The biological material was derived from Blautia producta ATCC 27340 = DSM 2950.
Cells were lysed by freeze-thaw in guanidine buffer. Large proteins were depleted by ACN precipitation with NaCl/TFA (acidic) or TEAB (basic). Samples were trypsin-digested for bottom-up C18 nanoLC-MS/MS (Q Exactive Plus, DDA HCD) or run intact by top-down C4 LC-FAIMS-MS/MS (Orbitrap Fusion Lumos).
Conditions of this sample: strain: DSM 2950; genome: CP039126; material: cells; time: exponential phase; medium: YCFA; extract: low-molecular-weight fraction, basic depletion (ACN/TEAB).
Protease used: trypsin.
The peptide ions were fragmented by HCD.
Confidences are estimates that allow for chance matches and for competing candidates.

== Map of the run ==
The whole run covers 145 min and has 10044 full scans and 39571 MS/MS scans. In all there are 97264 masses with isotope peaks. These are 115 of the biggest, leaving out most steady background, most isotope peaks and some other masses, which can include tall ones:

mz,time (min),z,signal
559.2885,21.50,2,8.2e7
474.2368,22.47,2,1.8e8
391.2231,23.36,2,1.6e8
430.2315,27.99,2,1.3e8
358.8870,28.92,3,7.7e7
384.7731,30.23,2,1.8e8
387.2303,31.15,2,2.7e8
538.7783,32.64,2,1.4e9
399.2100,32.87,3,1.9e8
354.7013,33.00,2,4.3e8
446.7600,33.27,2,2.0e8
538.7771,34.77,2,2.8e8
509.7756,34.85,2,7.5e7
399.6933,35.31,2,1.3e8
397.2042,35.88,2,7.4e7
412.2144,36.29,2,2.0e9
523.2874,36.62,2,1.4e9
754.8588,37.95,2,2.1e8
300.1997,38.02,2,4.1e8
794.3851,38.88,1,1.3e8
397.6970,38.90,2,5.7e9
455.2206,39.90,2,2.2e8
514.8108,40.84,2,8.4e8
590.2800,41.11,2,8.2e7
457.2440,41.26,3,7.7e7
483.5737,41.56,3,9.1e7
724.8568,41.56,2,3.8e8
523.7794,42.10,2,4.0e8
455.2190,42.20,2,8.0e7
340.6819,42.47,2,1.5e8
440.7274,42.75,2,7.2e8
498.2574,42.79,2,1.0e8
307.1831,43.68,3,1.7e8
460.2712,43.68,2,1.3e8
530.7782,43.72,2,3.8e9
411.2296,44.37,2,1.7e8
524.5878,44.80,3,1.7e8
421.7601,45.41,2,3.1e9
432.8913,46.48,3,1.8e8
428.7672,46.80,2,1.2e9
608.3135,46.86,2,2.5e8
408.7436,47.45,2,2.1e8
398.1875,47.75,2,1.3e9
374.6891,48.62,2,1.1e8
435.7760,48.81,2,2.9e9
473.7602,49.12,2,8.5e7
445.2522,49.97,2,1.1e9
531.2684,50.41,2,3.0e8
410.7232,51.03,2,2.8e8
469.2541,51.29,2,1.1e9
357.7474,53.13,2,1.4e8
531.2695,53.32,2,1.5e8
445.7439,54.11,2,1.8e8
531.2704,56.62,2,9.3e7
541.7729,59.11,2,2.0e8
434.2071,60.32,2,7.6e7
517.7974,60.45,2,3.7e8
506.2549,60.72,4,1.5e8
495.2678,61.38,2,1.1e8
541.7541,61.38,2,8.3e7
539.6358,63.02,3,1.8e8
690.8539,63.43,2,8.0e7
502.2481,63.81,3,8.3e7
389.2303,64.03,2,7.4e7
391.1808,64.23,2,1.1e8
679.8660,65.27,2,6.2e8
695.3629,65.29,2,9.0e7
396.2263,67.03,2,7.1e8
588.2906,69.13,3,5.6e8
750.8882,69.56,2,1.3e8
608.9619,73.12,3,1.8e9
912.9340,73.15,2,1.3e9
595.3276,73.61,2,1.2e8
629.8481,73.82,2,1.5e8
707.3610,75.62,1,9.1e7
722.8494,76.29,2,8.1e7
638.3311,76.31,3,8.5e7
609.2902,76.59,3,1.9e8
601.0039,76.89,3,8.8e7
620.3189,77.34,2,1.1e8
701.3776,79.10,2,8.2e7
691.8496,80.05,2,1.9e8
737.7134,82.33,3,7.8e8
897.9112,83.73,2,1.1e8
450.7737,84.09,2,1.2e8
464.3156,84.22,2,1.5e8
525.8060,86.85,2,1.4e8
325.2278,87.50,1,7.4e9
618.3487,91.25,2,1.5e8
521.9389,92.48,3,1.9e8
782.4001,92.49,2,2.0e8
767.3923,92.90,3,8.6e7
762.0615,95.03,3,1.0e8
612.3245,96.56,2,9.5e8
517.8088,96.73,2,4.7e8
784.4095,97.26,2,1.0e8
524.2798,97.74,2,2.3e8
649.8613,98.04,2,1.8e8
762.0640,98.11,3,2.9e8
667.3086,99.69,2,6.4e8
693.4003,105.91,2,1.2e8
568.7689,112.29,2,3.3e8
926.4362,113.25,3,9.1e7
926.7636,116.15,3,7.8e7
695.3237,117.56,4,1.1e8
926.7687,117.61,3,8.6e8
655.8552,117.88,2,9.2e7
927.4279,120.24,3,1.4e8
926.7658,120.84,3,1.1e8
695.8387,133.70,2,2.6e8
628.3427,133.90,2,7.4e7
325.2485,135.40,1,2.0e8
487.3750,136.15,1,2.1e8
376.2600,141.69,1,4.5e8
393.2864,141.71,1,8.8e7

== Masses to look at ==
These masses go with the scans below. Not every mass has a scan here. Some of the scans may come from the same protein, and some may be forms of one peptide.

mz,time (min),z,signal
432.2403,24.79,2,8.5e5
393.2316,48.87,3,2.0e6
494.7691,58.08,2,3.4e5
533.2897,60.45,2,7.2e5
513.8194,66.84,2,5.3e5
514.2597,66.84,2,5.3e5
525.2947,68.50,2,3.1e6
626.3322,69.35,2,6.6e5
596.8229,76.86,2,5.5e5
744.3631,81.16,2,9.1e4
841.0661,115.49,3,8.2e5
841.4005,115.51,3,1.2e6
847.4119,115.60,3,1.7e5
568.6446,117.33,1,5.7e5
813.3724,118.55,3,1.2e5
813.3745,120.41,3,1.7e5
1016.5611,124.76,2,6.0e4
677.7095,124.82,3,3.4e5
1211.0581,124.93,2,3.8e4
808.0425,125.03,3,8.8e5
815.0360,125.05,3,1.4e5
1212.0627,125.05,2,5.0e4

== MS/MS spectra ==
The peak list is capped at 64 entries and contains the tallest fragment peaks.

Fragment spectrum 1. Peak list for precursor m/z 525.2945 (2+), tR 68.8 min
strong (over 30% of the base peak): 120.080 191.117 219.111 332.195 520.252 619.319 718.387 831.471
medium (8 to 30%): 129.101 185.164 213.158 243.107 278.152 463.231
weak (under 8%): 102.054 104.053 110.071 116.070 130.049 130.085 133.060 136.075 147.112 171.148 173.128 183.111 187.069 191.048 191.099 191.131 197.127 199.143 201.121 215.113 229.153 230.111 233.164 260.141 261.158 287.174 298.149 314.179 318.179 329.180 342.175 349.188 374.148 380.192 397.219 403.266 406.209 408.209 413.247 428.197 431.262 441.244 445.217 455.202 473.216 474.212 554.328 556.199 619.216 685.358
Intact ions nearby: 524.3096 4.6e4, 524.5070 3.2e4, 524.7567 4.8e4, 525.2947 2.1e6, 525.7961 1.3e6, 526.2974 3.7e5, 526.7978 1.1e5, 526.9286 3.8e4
Putative peptide: AFLVVGGGAMK
ID confidence: 99%
From: Iron-containing alcohol dehydrogenase (GXM18_03900, A0ABX6J7A6)
Identified fragments: immonium M = 104.053, immonium F = 120.080, y_1-H2O = 129.101, y_1-NH3 = 130.085, y_1 = 147.112, int. VV-CO = 171.148, int. LV-CO = 185.164, a_2 = 191.117, int. VV = 199.143, int. LV = 213.158, b_2 = 219.111, int. FL-CO = 233.164, int. GGGA = 243.107, y_2-H2O = 260.141, int. FL = 261.158, y_2 = 278.152, b_3 = 332.195, y_3 = 349.188, a_4 = 403.266, y_4 = 406.209, b_4 = 431.262, y_5 = 463.231, y_6 = 520.252, y_7 = 619.319, y_8 = 718.387, y_9 = 831.471

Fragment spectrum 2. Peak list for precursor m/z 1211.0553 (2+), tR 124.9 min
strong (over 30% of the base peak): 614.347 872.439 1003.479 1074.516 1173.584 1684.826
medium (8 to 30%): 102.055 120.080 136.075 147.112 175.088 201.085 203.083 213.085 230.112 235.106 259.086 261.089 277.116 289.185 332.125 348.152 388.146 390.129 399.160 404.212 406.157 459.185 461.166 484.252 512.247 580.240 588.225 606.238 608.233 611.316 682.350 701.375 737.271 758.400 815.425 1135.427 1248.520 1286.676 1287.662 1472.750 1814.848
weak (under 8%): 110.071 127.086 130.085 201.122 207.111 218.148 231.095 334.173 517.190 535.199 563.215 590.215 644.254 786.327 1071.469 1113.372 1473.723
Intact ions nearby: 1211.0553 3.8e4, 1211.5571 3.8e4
Putative peptide: AMEEFEPDWIVAMGGGSPIDAAK
ID confidence: 99%
From: Iron-containing alcohol dehydrogenase (GXM18_03900, A0ABX6J7A6)
Identified fragments: immonium E = 102.055, immonium F = 120.080, y_1-NH3 = 130.085, y_1 = 147.112, a_2 = 175.088, y_2-NH3 = 201.122, b_2 = 203.083, int. PD = 213.085, y_2 = 218.148, int. ME = 261.089, int. EF = 277.116, y_3 = 289.185, b_3 = 332.125, int. EEF-H2O = 388.146, int. MEE = 390.129, int. PDW = 399.160, y_4 = 404.212, int. EEF = 406.157, b_4 = 461.166, int. PDWI = 512.247, int. EEFE = 535.199, a_5 = 580.240, b_5 = 608.233, int. PDWIV = 611.316, y_6 = 614.347, int. PDWIVA = 682.350, y_7 = 701.375, b_6 = 737.271, y_8 = 758.400, y_9 = 815.425, y_10 = 872.439, y_11 = 1003.479, y_12 = 1074.516, b_9 = 1135.427, y_13 = 1173.584, b_10 = 1248.520, y_14 = 1286.676, y_15 = 1472.750, y_17 = 1684.826

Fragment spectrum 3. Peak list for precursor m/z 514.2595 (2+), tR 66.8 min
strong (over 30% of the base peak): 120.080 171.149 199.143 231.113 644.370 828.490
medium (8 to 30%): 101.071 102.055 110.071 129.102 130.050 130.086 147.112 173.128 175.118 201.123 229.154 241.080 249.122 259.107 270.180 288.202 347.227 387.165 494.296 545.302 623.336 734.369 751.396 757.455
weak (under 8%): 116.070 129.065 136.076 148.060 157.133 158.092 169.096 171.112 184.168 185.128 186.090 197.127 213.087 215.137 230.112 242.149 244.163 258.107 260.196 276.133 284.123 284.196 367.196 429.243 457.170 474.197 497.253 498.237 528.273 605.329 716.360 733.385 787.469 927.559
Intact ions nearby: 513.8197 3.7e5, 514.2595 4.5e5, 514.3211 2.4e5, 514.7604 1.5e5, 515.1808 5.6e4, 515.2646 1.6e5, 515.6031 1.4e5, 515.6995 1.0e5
Putative peptide: EFQEFSIK
ID confidence: 99%
From: Hydrogenase (GXM18_18325, A0ABX6JAW8)
Identified fragments: immonium Q = 101.071, a_1 = 102.055, immonium F = 120.080, y_1-H2O = 129.102, y_1-NH3 = 130.086, y_1 = 147.112, a_2 = 249.122, b_2-H2O = 259.107, y_2 = 260.196, y_3 = 347.227, y_6-H2O 2+ = 367.196, b_3-H2O = 387.165, y_4 = 494.296, y_5-H2O = 605.329, y_5 = 623.336, y_6-H2O = 733.385, y_6-NH3 = 734.369, y_6 = 751.396

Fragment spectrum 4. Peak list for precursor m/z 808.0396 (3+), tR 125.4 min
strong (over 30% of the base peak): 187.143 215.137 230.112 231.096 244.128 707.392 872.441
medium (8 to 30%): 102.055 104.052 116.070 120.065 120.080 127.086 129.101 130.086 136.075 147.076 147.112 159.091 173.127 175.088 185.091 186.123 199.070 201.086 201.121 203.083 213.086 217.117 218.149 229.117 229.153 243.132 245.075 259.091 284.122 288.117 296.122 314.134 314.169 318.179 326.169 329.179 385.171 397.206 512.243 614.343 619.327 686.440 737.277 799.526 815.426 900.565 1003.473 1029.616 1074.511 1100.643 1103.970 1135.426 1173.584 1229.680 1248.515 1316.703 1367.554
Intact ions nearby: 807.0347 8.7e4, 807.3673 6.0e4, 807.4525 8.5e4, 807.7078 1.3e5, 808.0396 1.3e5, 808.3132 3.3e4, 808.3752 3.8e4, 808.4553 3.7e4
Putative peptide: AMEEFEPDWIVAMGGGSPIDAAK with an M+1 precursor
ID confidence: 99%
From: Iron-containing alcohol dehydrogenase (GXM18_03900, A0ABX6J7A6)
Identified fragments: immonium E = 102.055, immonium M = 104.052, immonium F = 120.080, y_1-H2O = 129.101, y_1-NH3 = 130.086, y_1 = 147.112, immonium W = 159.091, a_2 = 175.088, y_2-NH3 = 201.121, b_2 = 203.083, y_2 = 218.149, int. PID = 326.169, int. PIDA = 397.206, int. PDWI = 512.243, y_6 = 614.343, b_6 = 737.277, y_9 = 815.426, y_10 = 872.441, y_11 = 1003.473, y_12 = 1074.511, b_9 = 1135.426, y_13 = 1173.584, b_10 = 1248.515

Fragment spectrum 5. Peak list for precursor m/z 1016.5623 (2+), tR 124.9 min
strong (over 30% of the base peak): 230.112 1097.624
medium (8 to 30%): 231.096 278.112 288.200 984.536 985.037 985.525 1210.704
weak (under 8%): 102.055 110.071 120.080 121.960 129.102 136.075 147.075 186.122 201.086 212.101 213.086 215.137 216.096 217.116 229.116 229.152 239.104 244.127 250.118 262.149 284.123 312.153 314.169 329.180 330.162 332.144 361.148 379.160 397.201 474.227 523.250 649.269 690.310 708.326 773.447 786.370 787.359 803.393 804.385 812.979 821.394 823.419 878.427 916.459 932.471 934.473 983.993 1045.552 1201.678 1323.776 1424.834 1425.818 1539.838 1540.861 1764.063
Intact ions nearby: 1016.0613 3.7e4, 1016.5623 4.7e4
Putative peptide: NYTLDTLIPQVGVITDIR with an M+1 precursor
ID confidence: 90%
From: Hydrogenase (GXM18_18325, A0ABX6JAW8)
Identified fragments: immonium Y = 136.075, int. TL = 215.137, int. LD = 229.116, a_2 = 250.118, b_2 = 278.112, y_2 = 288.200, int. TLD-H2O = 312.153, int. TLD = 330.162, b_3-H2O = 361.148, b_3 = 379.160, b_4-H2O = 474.227, b_6-H2O = 690.310, b_6 = 708.326, y_7 = 773.447, b_7-H2O = 803.393, b_7-NH3 = 804.385, b_7 = 821.394, b_8-H2O = 916.459, b_8 = 934.473, y_10 = 1097.624, y_11 = 1210.704, y_12 = 1323.776, y_13 = 1424.834, y_14 = 1539.838

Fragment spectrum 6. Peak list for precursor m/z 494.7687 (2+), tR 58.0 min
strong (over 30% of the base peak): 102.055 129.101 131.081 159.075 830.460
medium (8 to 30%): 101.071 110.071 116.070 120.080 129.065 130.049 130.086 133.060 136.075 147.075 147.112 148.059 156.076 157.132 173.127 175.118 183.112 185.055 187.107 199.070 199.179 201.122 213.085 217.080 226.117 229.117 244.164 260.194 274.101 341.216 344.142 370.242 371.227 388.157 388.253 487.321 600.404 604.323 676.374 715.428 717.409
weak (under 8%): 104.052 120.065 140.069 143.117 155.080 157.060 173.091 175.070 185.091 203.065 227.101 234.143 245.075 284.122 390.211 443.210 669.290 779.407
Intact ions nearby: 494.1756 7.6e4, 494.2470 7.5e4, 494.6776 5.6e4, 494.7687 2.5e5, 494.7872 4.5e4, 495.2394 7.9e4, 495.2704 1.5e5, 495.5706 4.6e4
Putative peptide: SADDLVQLK
ID confidence: 99%
From: Hydrogenase (GXM18_18325, A0ABX6JAW8)
Identified fragments: immonium Q = 101.071, y_1-H2O = 129.101, y_1-NH3 = 130.086, a_2 = 131.081, y_1 = 147.112, b_2 = 159.075, y_4 2+ = 244.164, y_2 = 260.194, b_3 = 274.101, int. LVQ = 341.216, int. DDL = 344.142, y_3-H2O = 370.242, y_3-NH3 = 371.227, y_3 = 388.253, int. DDLV = 443.210, y_4 = 487.321, y_5 = 600.404, y_6 = 715.428, y_7 = 830.460

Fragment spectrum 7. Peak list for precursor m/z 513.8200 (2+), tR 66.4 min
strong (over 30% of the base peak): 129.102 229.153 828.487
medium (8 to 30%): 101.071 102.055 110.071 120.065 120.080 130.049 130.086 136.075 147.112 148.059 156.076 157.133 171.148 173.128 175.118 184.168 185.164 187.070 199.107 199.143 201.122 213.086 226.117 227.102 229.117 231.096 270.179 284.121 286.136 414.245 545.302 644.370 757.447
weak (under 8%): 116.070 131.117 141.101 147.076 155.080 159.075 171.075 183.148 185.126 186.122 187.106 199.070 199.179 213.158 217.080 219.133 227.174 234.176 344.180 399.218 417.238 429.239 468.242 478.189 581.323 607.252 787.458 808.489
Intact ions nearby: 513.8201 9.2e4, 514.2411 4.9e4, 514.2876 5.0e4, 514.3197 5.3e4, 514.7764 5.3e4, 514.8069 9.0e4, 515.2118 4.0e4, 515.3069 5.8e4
Putative peptide: VVALVQELR
ID confidence: 99%
From: NAD(P)H-dependent oxidoreductase subunit E (GXM18_28695, A0ABX6JFY4)
Identified fragments: immonium Q = 101.071, immonium E = 102.055, a_2 = 171.148, y_1 = 175.118, b_2 = 199.143, b_3 = 270.179, y_3 = 417.238, y_4 = 545.302, y_5 = 644.370, y_6 = 757.447, y_7 = 828.487

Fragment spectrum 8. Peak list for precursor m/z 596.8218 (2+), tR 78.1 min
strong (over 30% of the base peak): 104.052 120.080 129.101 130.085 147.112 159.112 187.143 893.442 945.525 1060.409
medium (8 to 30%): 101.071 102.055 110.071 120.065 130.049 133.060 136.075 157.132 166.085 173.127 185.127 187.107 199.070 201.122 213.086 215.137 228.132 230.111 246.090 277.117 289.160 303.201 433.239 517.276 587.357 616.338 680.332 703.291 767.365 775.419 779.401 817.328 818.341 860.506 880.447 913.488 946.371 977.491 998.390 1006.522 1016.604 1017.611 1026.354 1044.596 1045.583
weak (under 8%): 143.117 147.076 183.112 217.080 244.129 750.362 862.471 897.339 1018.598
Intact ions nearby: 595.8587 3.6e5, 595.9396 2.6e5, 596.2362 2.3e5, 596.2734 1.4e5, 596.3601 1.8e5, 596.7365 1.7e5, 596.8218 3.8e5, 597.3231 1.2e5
Putative peptide: SVINYVLDNR
ID confidence: 99%
From: Hydrogenase (GXM18_18325, A0ABX6JAW8)
Identified fragments: immonium Y = 136.075, a_2 = 159.112, b_2 = 187.107, y_2 = 289.160, y_5 = 616.338, y_6 = 779.401, y_7 = 893.442, y_8 = 1006.522
Probable second peptide in the scan: RIFGIMGLGVK, 2+, precursor 595.86. Ions: y_1 = 147.112, y_3 = 303.201, b_7 = 775.419, b_9 = 945.525, b_10 = 1044.596

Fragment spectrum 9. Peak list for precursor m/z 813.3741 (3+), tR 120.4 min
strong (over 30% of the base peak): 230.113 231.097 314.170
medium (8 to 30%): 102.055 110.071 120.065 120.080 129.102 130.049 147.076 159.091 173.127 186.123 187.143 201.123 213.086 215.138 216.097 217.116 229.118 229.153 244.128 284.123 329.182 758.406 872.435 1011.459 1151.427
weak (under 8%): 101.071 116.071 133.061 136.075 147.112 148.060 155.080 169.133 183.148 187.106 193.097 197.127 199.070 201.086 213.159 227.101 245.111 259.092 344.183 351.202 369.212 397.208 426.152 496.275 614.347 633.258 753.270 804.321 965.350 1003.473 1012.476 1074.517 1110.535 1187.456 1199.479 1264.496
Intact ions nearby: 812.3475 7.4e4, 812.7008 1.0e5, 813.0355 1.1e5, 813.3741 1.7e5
Putative peptide: AM[+15.9949]EEFEPDWIVAMGGGSPIDAAK with an M+1 precursor
ID confidence: 98%
From: Iron-containing alcohol dehydrogenase (GXM18_03900, A0ABX6J7A6)
Identified fragments: immonium E = 102.055, immonium F = 120.080, y_1-H2O = 129.102, y_1 = 147.112, b_2-CH4SO = 155.080, immonium W = 159.091, y_2-NH3 = 201.123, b_3-CH4SO = 284.123, y_7 2+ = 351.202, y_6 = 614.347, b_6 = 753.270, y_8 = 758.406, y_10 = 872.435, b_8 = 965.350, y_11 = 1003.473, y_12 = 1074.517, b_9 = 1151.427, b_10 = 1264.496

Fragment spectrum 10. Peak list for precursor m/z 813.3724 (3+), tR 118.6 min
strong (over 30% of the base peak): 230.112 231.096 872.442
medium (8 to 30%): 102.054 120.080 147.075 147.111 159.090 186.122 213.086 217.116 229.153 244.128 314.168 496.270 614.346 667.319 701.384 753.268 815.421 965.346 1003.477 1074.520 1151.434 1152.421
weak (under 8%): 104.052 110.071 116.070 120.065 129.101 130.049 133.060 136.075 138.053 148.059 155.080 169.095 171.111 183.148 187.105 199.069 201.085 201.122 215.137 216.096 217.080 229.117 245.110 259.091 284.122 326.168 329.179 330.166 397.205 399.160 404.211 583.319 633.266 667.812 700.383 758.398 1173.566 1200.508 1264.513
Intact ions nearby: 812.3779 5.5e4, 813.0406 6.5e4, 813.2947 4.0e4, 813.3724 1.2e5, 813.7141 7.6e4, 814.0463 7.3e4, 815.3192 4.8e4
Putative peptide: AM[+15.9949]EEFEPDWIVAMGGGSPIDAAK with an M+1 precursor
ID confidence: 99%
From: Iron-containing alcohol dehydrogenase (GXM18_03900, A0ABX6J7A6)
Identified fragments: immonium E = 102.054, immonium M = 104.052, immonium F = 120.080, y_1-H2O = 129.101, y_1 = 147.111, b_2-CH4SO = 155.080, immonium W = 159.090, y_2-NH3 = 201.122, b_3-CH4SO = 284.122, int. PID = 326.168, int. PIDA = 397.205, y_4 = 404.211, y_6 = 614.346, y_7 = 701.384, b_6 = 753.268, y_8 = 758.398, y_9 = 815.421, y_10 = 872.442, b_8 = 965.346, y_11 = 1003.477, y_12 = 1074.520, b_9 = 1151.434, b_10-CH4SO = 1200.508, b_10 = 1264.513

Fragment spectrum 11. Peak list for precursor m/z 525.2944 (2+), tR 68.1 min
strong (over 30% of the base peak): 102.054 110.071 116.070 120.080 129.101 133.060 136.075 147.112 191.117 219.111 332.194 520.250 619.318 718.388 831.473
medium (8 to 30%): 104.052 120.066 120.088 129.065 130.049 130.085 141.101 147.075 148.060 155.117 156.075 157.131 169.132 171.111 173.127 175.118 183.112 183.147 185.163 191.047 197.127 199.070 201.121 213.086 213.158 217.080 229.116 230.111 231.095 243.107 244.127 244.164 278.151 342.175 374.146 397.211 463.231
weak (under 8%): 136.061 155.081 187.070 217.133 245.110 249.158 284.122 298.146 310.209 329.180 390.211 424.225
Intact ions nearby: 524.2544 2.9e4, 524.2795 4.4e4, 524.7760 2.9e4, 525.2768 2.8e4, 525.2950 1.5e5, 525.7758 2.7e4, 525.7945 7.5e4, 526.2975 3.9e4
The same precursor as scan 1. Shared peaks include that scan's b_3, y_1, y_2, y_5, y_6, y_7, y_8 and y_9.
Putative peptide: AFLVVGGGAMK
ID confidence: 99%
From: Iron-containing alcohol dehydrogenase (GXM18_03900, A0ABX6J7A6)
Identified fragments: immonium M = 104.052, immonium F = 120.080, int. GA = 129.065, y_1-H2O = 129.101, y_1-NH3 = 130.085, y_1 = 147.112, int. LV-CO = 185.163, a_2 = 191.117, int. LV = 213.158, b_2 = 219.111, int. GGGA = 243.107, y_2 = 278.151, b_3 = 332.194, y_5 = 463.231, y_6 = 520.250, y_7 = 619.318, y_8 = 718.388, y_9 = 831.473

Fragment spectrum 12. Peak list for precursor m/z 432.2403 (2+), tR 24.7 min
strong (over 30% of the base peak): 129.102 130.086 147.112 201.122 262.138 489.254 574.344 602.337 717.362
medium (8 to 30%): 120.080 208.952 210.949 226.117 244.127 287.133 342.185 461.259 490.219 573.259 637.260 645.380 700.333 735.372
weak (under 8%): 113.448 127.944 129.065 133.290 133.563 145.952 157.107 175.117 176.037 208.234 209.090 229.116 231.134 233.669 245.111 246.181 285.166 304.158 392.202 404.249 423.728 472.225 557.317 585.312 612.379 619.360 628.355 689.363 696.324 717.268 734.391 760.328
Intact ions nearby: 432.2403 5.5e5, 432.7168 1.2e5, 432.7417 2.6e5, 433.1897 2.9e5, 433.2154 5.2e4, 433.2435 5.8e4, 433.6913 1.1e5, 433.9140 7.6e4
Putative peptide: RQGFLDK
ID confidence: 99%
From: Iron-containing alcohol dehydrogenase (GXM18_03900, A0ABX6J7A6)
Identified fragments: immonium F = 120.080, y_1-H2O = 129.102, y_1-NH3 = 130.086, y_1 = 147.112, int. LD-CO = 201.122, int. LD = 229.116, y_2-H2O = 244.127, y_2-NH3 = 245.111, y_2 = 262.138, b_2 = 285.166, b_3 = 342.185, prec-NH3 2+ = 423.728, a_4 = 461.259, b_4-NH3 = 472.225, b_4 = 489.254, a_5 = 574.344, b_5-NH3 = 585.312, b_5 = 602.337, y_6-H2O = 689.363, b_6-NH3 = 700.333, b_6 = 717.362

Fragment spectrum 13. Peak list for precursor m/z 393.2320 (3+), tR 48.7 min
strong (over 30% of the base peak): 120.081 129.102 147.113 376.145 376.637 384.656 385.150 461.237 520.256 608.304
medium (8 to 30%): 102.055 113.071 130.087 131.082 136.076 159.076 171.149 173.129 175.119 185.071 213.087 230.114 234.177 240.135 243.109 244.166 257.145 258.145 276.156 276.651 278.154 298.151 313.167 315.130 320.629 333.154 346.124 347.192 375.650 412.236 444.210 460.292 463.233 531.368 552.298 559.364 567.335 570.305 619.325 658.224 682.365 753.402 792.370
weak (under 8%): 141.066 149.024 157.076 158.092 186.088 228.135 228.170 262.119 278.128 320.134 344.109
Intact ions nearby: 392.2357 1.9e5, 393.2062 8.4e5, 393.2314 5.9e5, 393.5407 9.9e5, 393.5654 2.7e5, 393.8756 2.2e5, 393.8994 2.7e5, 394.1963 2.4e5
Against scan 1, this peptide measures about 128.10 Da heavier. The peaks in common include that scan's y_1, y_2, y_5, y_6 and y_7. Shifted by that mass: that scan's b_3 to 460.292 (b_4 here), b_4 to 559.364 (b_5 here).
Putative peptide: KAFLVVGGGAMK
ID confidence: 95%
From: Iron-containing alcohol dehydrogenase (GXM18_03900, A0ABX6J7A6)
Identified fragments: immonium F = 120.081, y_1-H2O = 129.102, y_1-NH3 = 130.087, y_1 = 147.113, int. GGA = 186.088, int. GGGA = 243.109, y_2 = 278.154, b_4 = 460.292, y_5 = 463.233, y_6 = 520.256, a_5 = 531.368, b_5 = 559.364, y_7 = 619.325

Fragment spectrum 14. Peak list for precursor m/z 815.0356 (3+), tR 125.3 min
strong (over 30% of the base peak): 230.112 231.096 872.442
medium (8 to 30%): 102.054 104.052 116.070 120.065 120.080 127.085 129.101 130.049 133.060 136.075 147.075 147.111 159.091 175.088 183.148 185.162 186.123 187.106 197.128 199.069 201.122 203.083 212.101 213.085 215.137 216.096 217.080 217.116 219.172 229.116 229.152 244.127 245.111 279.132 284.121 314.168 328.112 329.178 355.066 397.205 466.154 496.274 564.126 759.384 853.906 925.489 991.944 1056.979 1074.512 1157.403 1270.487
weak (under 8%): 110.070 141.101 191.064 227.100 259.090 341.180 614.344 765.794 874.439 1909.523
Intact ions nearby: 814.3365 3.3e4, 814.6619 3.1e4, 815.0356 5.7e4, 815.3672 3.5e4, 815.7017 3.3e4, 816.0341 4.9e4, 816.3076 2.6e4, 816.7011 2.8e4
Putative peptide: AMEEFEPDWIVAMGGGSPIDAAK with a sodium ion in place of a proton (+21.982 Da); the site is not settled
ID confidence: 40%
From: Iron-containing alcohol dehydrogenase (GXM18_03900, A0ABX6J7A6), if the peptide is right
Identified fragments: immonium E = 102.054, immonium M = 104.052, immonium F = 120.080, y_1-H2O = 129.101, y_1 = 147.111, immonium W = 159.091, a_2 = 175.088, y_2-NH3 = 201.122, b_2 = 203.083, int. PIDA = 397.205, y_6 = 614.344, y_17 2+ = 853.906, y_10 = 872.442, y_19 2+ = 991.944, y_12 = 1074.512, b_9 = 1157.403, b_10 = 1270.487

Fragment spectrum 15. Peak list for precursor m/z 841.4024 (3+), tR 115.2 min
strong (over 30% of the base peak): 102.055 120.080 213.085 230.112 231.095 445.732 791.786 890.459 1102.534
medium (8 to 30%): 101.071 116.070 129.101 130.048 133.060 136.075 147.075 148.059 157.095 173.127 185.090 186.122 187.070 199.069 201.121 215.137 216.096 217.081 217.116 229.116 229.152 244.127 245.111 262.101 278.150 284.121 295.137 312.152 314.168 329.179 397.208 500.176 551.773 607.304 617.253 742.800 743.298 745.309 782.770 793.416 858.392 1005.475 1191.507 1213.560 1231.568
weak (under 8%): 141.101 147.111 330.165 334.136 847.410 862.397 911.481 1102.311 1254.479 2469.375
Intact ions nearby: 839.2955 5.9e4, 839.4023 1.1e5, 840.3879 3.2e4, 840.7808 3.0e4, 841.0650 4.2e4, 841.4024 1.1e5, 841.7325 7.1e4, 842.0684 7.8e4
Putative peptide: EAGMEVQLFEGVEPDPSVETVMK with an M+1 precursor
ID confidence: 99%
From: Iron-containing alcohol dehydrogenase (GXM18_03900, A0ABX6J7A6)
Identified fragments: immonium Q = 101.071, a_1 = 102.055, immonium F = 120.080, y_1-H2O = 129.101, y_1 = 147.111, int. GV = 157.095, int. TV-CO = 173.127, int. PS = 185.090, int. EG = 187.070, int. TV = 201.121, int. PD = 213.085, int. EV = 229.116, a_3 = 230.112, int. ET = 231.095, y_2 = 278.150, int. VET-H2O = 312.152, int. VET = 330.165, int. FEG = 334.136, y_7 2+ = 397.208, y_8 2+ = 445.732, b_5-H2O = 500.176, y_10 2+ = 551.773, y_5 = 607.304, b_6 = 617.253, b_7 = 745.309, y_7 = 793.416, b_8 = 858.392, y_8 = 890.459, b_9 = 1005.475, y_10 = 1102.534, b_11 = 1191.507, y_11-H2O = 1213.560, y_11 = 1231.568

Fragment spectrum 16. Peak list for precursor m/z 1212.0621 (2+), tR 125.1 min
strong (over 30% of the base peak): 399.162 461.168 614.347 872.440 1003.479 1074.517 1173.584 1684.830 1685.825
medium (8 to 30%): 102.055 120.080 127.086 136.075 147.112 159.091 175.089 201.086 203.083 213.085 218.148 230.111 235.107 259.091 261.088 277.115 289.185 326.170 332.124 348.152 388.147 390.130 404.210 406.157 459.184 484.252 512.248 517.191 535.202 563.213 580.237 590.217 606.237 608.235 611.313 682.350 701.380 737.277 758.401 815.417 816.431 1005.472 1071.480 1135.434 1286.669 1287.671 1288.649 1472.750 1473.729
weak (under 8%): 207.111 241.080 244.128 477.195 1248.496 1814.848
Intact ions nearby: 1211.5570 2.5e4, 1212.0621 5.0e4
Putative peptide: AMEEFEPDWIVAMGGGSPIDAAK with an M+2 precursor
ID confidence: 99%
From: Iron-containing alcohol dehydrogenase (GXM18_03900, A0ABX6J7A6)
Identified fragments: immonium E = 102.055, immonium F = 120.080, y_1 = 147.112, immonium W = 159.091, a_2 = 175.089, b_2 = 203.083, int. PD = 213.085, y_2 = 218.148, int. EE-H2O = 241.080, int. EE = 259.091, int. ME = 261.088, int. EF = 277.115, y_3 = 289.185, int. PID = 326.170, b_3 = 332.124, int. EEF-H2O = 388.147, int. MEE = 390.130, int. PDW = 399.162, y_4 = 404.210, int. EEF = 406.157, b_4 = 461.168, int. PDWI = 512.248, int. EEFE = 535.202, a_5 = 580.237, b_5 = 608.235, int. PDWIV = 611.313, y_6 = 614.347, int. PDWIVA = 682.350, y_7 = 701.380, b_6 = 737.277, y_8 = 758.401, y_9 = 815.417, y_10 = 872.440, y_11 = 1003.479, y_12 = 1074.517, b_9 = 1135.434, y_13 = 1173.584, y_14 = 1286.669, y_14 isotope = 1287.671, y_15 = 1472.750, y_17 = 1684.830, y_17 isotope = 1685.825

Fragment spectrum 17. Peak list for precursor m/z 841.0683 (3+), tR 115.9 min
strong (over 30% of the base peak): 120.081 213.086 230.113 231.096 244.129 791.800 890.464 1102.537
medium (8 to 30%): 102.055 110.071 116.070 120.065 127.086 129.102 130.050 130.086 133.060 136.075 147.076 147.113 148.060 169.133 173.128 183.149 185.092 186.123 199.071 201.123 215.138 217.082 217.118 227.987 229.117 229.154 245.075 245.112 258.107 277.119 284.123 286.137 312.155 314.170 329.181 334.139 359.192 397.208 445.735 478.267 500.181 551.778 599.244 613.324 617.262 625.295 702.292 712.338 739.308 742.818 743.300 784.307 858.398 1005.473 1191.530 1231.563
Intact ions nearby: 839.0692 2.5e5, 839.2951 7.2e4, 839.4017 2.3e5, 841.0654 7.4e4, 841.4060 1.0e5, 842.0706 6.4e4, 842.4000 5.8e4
Putative peptide: EAGMEVQLFEGVEPDPSVETVMK
ID confidence: 99%
From: Iron-containing alcohol dehydrogenase (GXM18_03900, A0ABX6J7A6)
Identified fragments: a_1 = 102.055, immonium F = 120.081, y_1-H2O = 129.102, y_1-NH3 = 130.086, y_1 = 147.113, a_3 = 230.113, b_3 = 258.107, int. EGV = 286.137, int. FEG = 334.139, y_7 2+ = 397.208, y_8 2+ = 445.735, y_4 = 478.267, b_5-H2O = 500.181, y_10 2+ = 551.778, b_6-H2O = 599.244, b_6 = 617.262, b_8 = 858.398, y_8 = 890.464, b_9 = 1005.473, y_10 = 1102.537, b_11 = 1191.530, y_11 = 1231.563

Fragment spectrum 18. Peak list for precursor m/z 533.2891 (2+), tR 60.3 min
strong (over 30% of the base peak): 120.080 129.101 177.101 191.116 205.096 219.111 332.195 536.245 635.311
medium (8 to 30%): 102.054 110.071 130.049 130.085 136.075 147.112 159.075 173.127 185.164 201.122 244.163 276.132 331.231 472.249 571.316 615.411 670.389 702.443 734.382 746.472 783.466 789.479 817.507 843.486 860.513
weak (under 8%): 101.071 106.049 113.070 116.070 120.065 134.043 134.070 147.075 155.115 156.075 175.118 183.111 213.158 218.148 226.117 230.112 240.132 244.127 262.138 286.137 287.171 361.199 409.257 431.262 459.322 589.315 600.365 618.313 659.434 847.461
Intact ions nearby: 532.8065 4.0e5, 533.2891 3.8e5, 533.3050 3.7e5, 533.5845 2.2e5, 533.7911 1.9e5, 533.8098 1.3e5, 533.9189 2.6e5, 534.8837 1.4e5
Compared with scan 1, this peptide measures about 15.99 Da heavier. Recurring here: that scan's b_2, b_3, b_4 and y_1. Moved by the same mass: scan 1's y_6 to 536.245, y_7 to 635.311, y_8 to 734.382, y_9 to 847.461.
Putative peptide: AFLVVGGGAM[+15.9949]K
ID confidence: 90%
From: Iron-containing alcohol dehydrogenase (GXM18_03900, A0ABX6J7A6)
Identified fragments: immonium F = 120.080, y_1-H2O = 129.101, y_1-NH3 = 130.085, y_1 = 147.112, a_2 = 191.116, b_2 = 219.111, b_3 = 332.195, b_4 = 431.262, y_6-CH4SO = 472.249, y_6 = 536.245, y_7-CH4SO = 571.316, y_7 = 635.311, y_8 = 734.382, y_9-CH4SO = 783.466, y_9 = 847.461

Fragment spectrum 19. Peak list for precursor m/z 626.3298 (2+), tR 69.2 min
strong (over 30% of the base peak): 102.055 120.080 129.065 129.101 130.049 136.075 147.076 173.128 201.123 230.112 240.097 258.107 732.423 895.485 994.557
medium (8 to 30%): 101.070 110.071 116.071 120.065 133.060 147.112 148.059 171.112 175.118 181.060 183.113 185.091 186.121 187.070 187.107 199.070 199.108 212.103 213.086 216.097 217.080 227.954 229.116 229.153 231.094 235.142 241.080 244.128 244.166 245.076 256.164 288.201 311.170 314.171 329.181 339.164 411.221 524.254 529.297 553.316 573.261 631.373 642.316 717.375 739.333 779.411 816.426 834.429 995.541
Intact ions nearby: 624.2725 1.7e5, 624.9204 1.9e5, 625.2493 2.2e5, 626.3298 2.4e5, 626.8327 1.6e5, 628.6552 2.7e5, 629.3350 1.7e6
Putative peptide: EQVYTTLELR
ID confidence: 99%
From: Hydrogenase (GXM18_18325, A0ABX6JAW8)
Identified fragments: immonium Q = 101.070, a_1 = 102.055, immonium Y = 136.075, y_1 = 175.118, a_2 = 230.112, b_2-H2O = 240.097, b_2-NH3 = 241.080, b_2 = 258.107, y_2 = 288.201, a_3 = 329.181, b_3-H2O = 339.164, y_5 = 631.373, y_6 = 732.423, y_7 = 895.485, y_8 = 994.557

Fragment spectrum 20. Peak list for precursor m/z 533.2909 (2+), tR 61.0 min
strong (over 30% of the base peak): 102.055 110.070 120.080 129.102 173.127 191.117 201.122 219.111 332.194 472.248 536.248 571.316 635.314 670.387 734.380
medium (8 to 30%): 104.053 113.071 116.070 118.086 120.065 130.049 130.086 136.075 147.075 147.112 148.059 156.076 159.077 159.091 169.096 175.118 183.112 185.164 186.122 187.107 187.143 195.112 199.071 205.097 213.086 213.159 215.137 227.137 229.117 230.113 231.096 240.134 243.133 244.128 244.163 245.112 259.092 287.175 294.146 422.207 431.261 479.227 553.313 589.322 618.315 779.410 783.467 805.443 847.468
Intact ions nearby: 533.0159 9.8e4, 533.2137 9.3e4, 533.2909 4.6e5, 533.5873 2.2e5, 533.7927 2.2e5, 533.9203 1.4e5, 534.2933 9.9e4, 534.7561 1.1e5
Same precursor as scan 18. The peaks in common include scan 18's b_2, b_3, b_4, y_1, y_6, y_7, y_8 and y_9.
Putative peptide: AFLVVGGGAM[+15.9949]K
ID confidence: 99%
From: Iron-containing alcohol dehydrogenase (GXM18_03900, A0ABX6J7A6)
Identified fragments: immonium M = 104.053, immonium F = 120.080, y_1-H2O = 129.102, y_1-NH3 = 130.086, y_1 = 147.112, int. LV-CO = 185.164, a_2 = 191.117, int. LV = 213.159, b_2 = 219.111, y_2 = 294.146, b_3 = 332.194, y_4 = 422.207, b_4 = 431.261, y_6-CH4SO = 472.248, y_5 = 479.227, y_6 = 536.248, y_7-CH4SO = 571.316, y_7 = 635.314, y_8-CH4SO = 670.387, y_8 = 734.380, y_9-CH4SO = 783.467, y_9 = 847.468

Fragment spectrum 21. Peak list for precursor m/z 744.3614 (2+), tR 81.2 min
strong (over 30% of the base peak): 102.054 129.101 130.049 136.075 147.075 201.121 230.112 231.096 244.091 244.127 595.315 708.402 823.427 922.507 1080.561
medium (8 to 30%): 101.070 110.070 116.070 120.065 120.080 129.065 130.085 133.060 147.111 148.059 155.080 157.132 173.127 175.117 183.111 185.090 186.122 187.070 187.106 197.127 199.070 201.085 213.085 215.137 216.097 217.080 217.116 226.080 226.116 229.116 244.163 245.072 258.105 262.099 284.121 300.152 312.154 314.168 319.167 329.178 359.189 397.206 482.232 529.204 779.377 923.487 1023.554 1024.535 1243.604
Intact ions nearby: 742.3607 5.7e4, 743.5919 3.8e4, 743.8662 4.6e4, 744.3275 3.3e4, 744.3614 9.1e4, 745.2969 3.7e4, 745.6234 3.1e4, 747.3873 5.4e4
Putative peptide: ENYGTVDILYGSR with an M+1 precursor
ID confidence: 99%
From: Hydrogenase (GXM18_18325, A0ABX6JAW8)
Identified fragments: a_1 = 102.054, immonium Y = 136.075, y_1 = 175.117, a_2 = 216.097, b_2-H2O = 226.080, b_2 = 244.091, y_3 = 319.167, y_4 = 482.232, y_5 = 595.315, y_6 = 708.402, y_7 = 823.427, y_10 = 1080.561

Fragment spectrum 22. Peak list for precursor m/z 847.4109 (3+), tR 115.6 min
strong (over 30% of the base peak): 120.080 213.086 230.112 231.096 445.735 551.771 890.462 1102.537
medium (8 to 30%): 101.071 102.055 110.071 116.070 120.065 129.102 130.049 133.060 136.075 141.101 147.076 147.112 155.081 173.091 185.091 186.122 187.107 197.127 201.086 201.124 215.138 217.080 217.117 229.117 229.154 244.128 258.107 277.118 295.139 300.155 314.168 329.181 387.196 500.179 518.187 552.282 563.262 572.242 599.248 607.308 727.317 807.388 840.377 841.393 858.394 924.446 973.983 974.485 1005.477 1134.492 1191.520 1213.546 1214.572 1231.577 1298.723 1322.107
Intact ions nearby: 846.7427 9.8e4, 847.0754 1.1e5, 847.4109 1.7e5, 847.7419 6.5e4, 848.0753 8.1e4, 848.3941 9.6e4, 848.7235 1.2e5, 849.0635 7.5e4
Putative peptide: EAGM[+15.9949]EVQLFEGVEPDPSVETVMK with an M+3 precursor
ID confidence: 80%
From: Iron-containing alcohol dehydrogenase (GXM18_03900, A0ABX6J7A6), if the peptide is right
Identified fragments: immonium Q = 101.071, a_1 = 102.055, immonium F = 120.080, y_1-H2O = 129.102, y_1 = 147.112, a_2 = 173.091, int. PS = 185.091, int. SV = 187.107, b_2 = 201.086, int. TV = 201.124, int. PD = 213.086, int. EV = 229.117, a_3 = 230.112, int. ET = 231.096, b_3 = 258.107, int. FE = 277.118, y_8 2+ = 445.735, y_10 2+ = 551.771, y_5 = 607.308, prec-H2O 3+ = 840.377, y_8 = 890.462, y_9 = 1005.477, y_10 = 1102.537, y_11 = 1231.577

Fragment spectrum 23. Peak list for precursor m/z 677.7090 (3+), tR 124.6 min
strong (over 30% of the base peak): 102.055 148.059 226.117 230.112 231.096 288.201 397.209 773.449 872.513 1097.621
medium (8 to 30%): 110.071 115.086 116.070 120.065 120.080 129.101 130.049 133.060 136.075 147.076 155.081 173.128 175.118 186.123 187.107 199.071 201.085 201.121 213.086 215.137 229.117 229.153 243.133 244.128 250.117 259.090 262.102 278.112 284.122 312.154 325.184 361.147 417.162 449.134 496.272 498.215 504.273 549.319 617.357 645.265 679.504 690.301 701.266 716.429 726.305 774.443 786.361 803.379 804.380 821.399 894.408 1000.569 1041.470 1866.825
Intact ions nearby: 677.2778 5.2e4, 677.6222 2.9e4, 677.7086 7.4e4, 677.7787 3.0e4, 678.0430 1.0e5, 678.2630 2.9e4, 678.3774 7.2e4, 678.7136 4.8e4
Putative peptide: NYTLDTLIPQVGVITDIR
ID confidence: 99%
From: Hydrogenase (GXM18_18325, A0ABX6JAW8)
Identified fragments: immonium Y = 136.075, y_1 = 175.118, y_4-NH3 2+ = 244.128, a_2 = 250.117, b_2 = 278.112, y_2 = 288.201, int. PQV = 325.184, b_3-H2O = 361.147, y_4 = 504.273, y_10 2+ = 549.319, y_5 = 617.357, b_6-H2O = 690.301, y_6 = 716.429, y_7 = 773.449, b_7-H2O = 803.379, b_7-NH3 = 804.380, b_7 = 821.399, y_8 = 872.513, y_9 = 1000.569, y_10 = 1097.621

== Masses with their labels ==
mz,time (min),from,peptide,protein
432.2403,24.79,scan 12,RQGFLDK,Iron-containing alcohol dehydrogenase (A0ABX6J7A6)
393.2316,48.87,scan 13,KAFLVVGGGAMK,Iron-containing alcohol dehydrogenase (A0ABX6J7A6)
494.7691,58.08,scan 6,SADDLVQLK,Hydrogenase (A0ABX6JAW8)
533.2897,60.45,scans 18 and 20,AFLVVGGGAM[+15.9949]K,Iron-containing alcohol dehydrogenase (A0ABX6J7A6)
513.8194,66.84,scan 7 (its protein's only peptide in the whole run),VVALVQELR,NAD(P)H-dependent oxidoreductase subunit E (A0ABX6JFY4) (rests on one peptide)
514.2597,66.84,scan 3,EFQEFSIK,Hydrogenase (A0ABX6JAW8)
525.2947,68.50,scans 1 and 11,AFLVVGGGAMK,Iron-containing alcohol dehydrogenase (A0ABX6J7A6)
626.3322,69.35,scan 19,EQVYTTLELR,Hydrogenase (A0ABX6JAW8)
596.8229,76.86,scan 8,SVINYVLDNR,Hydrogenase (A0ABX6JAW8)
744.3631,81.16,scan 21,ENYGTVDILYGSR with an M+1 precursor,Hydrogenase (A0ABX6JAW8)
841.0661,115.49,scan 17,EAGMEVQLFEGVEPDPSVETVMK,Iron-containing alcohol dehydrogenase (A0ABX6J7A6)
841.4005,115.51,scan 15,EAGMEVQLFEGVEPDPSVETVMK with an M+1 precursor,Iron-containing alcohol dehydrogenase (A0ABX6J7A6)
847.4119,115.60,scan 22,EAGM[+15.9949]EVQLFEGVEPDPSVETVMK with an M+3 precursor (uncertain),"Iron-containing alcohol dehydrogenase (A0ABX6J7A6), if the peptide is right"
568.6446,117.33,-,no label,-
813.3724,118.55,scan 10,AM[+15.9949]EEFEPDWIVAMGGGSPIDAAK with an M+1 precursor,Iron-containing alcohol dehydrogenase (A0ABX6J7A6)
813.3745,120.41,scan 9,AM[+15.9949]EEFEPDWIVAMGGGSPIDAAK with an M+1 precursor,Iron-containing alcohol dehydrogenase (A0ABX6J7A6)
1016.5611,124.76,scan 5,NYTLDTLIPQVGVITDIR with an M+1 precursor,Hydrogenase (A0ABX6JAW8)
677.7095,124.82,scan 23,NYTLDTLIPQVGVITDIR,Hydrogenase (A0ABX6JAW8)
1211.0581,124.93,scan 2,AMEEFEPDWIVAMGGGSPIDAAK,Iron-containing alcohol dehydrogenase (A0ABX6J7A6)
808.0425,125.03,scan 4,AMEEFEPDWIVAMGGGSPIDAAK with an M+1 precursor,Iron-containing alcohol dehydrogenase (A0ABX6J7A6)
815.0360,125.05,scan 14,"AMEEFEPDWIVAMGGGSPIDAAK, carrying a sodium ion in place of a proton (+21.982 Da) at an undetermined site (only a guess)","Iron-containing alcohol dehydrogenase (A0ABX6J7A6), if the peptide is right"
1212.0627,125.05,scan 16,AMEEFEPDWIVAMGGGSPIDAAK with an M+2 precursor,Iron-containing alcohol dehydrogenase (A0ABX6J7A6)

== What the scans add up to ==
- Scans 1, 2, 4, 9, 10, 11, 12, 13, 15, 16, 17, 18 and 20: 5 peptides of Iron-containing alcohol dehydrogenase (GXM18_03900, A0ABX6J7A6). These scans cover residues 27-45, 52-74 and 78-100 of its 393 residues. Scans 14 and 22 may belong here too.
- Scans 3, 5, 6, 8, 19, 21 and 23: 6 peptides of Hydrogenase (GXM18_18325, A0ABX6JAW8). These scans cover residues 9-26, 76-83, 136-167 and 238-247 of its 284 residues.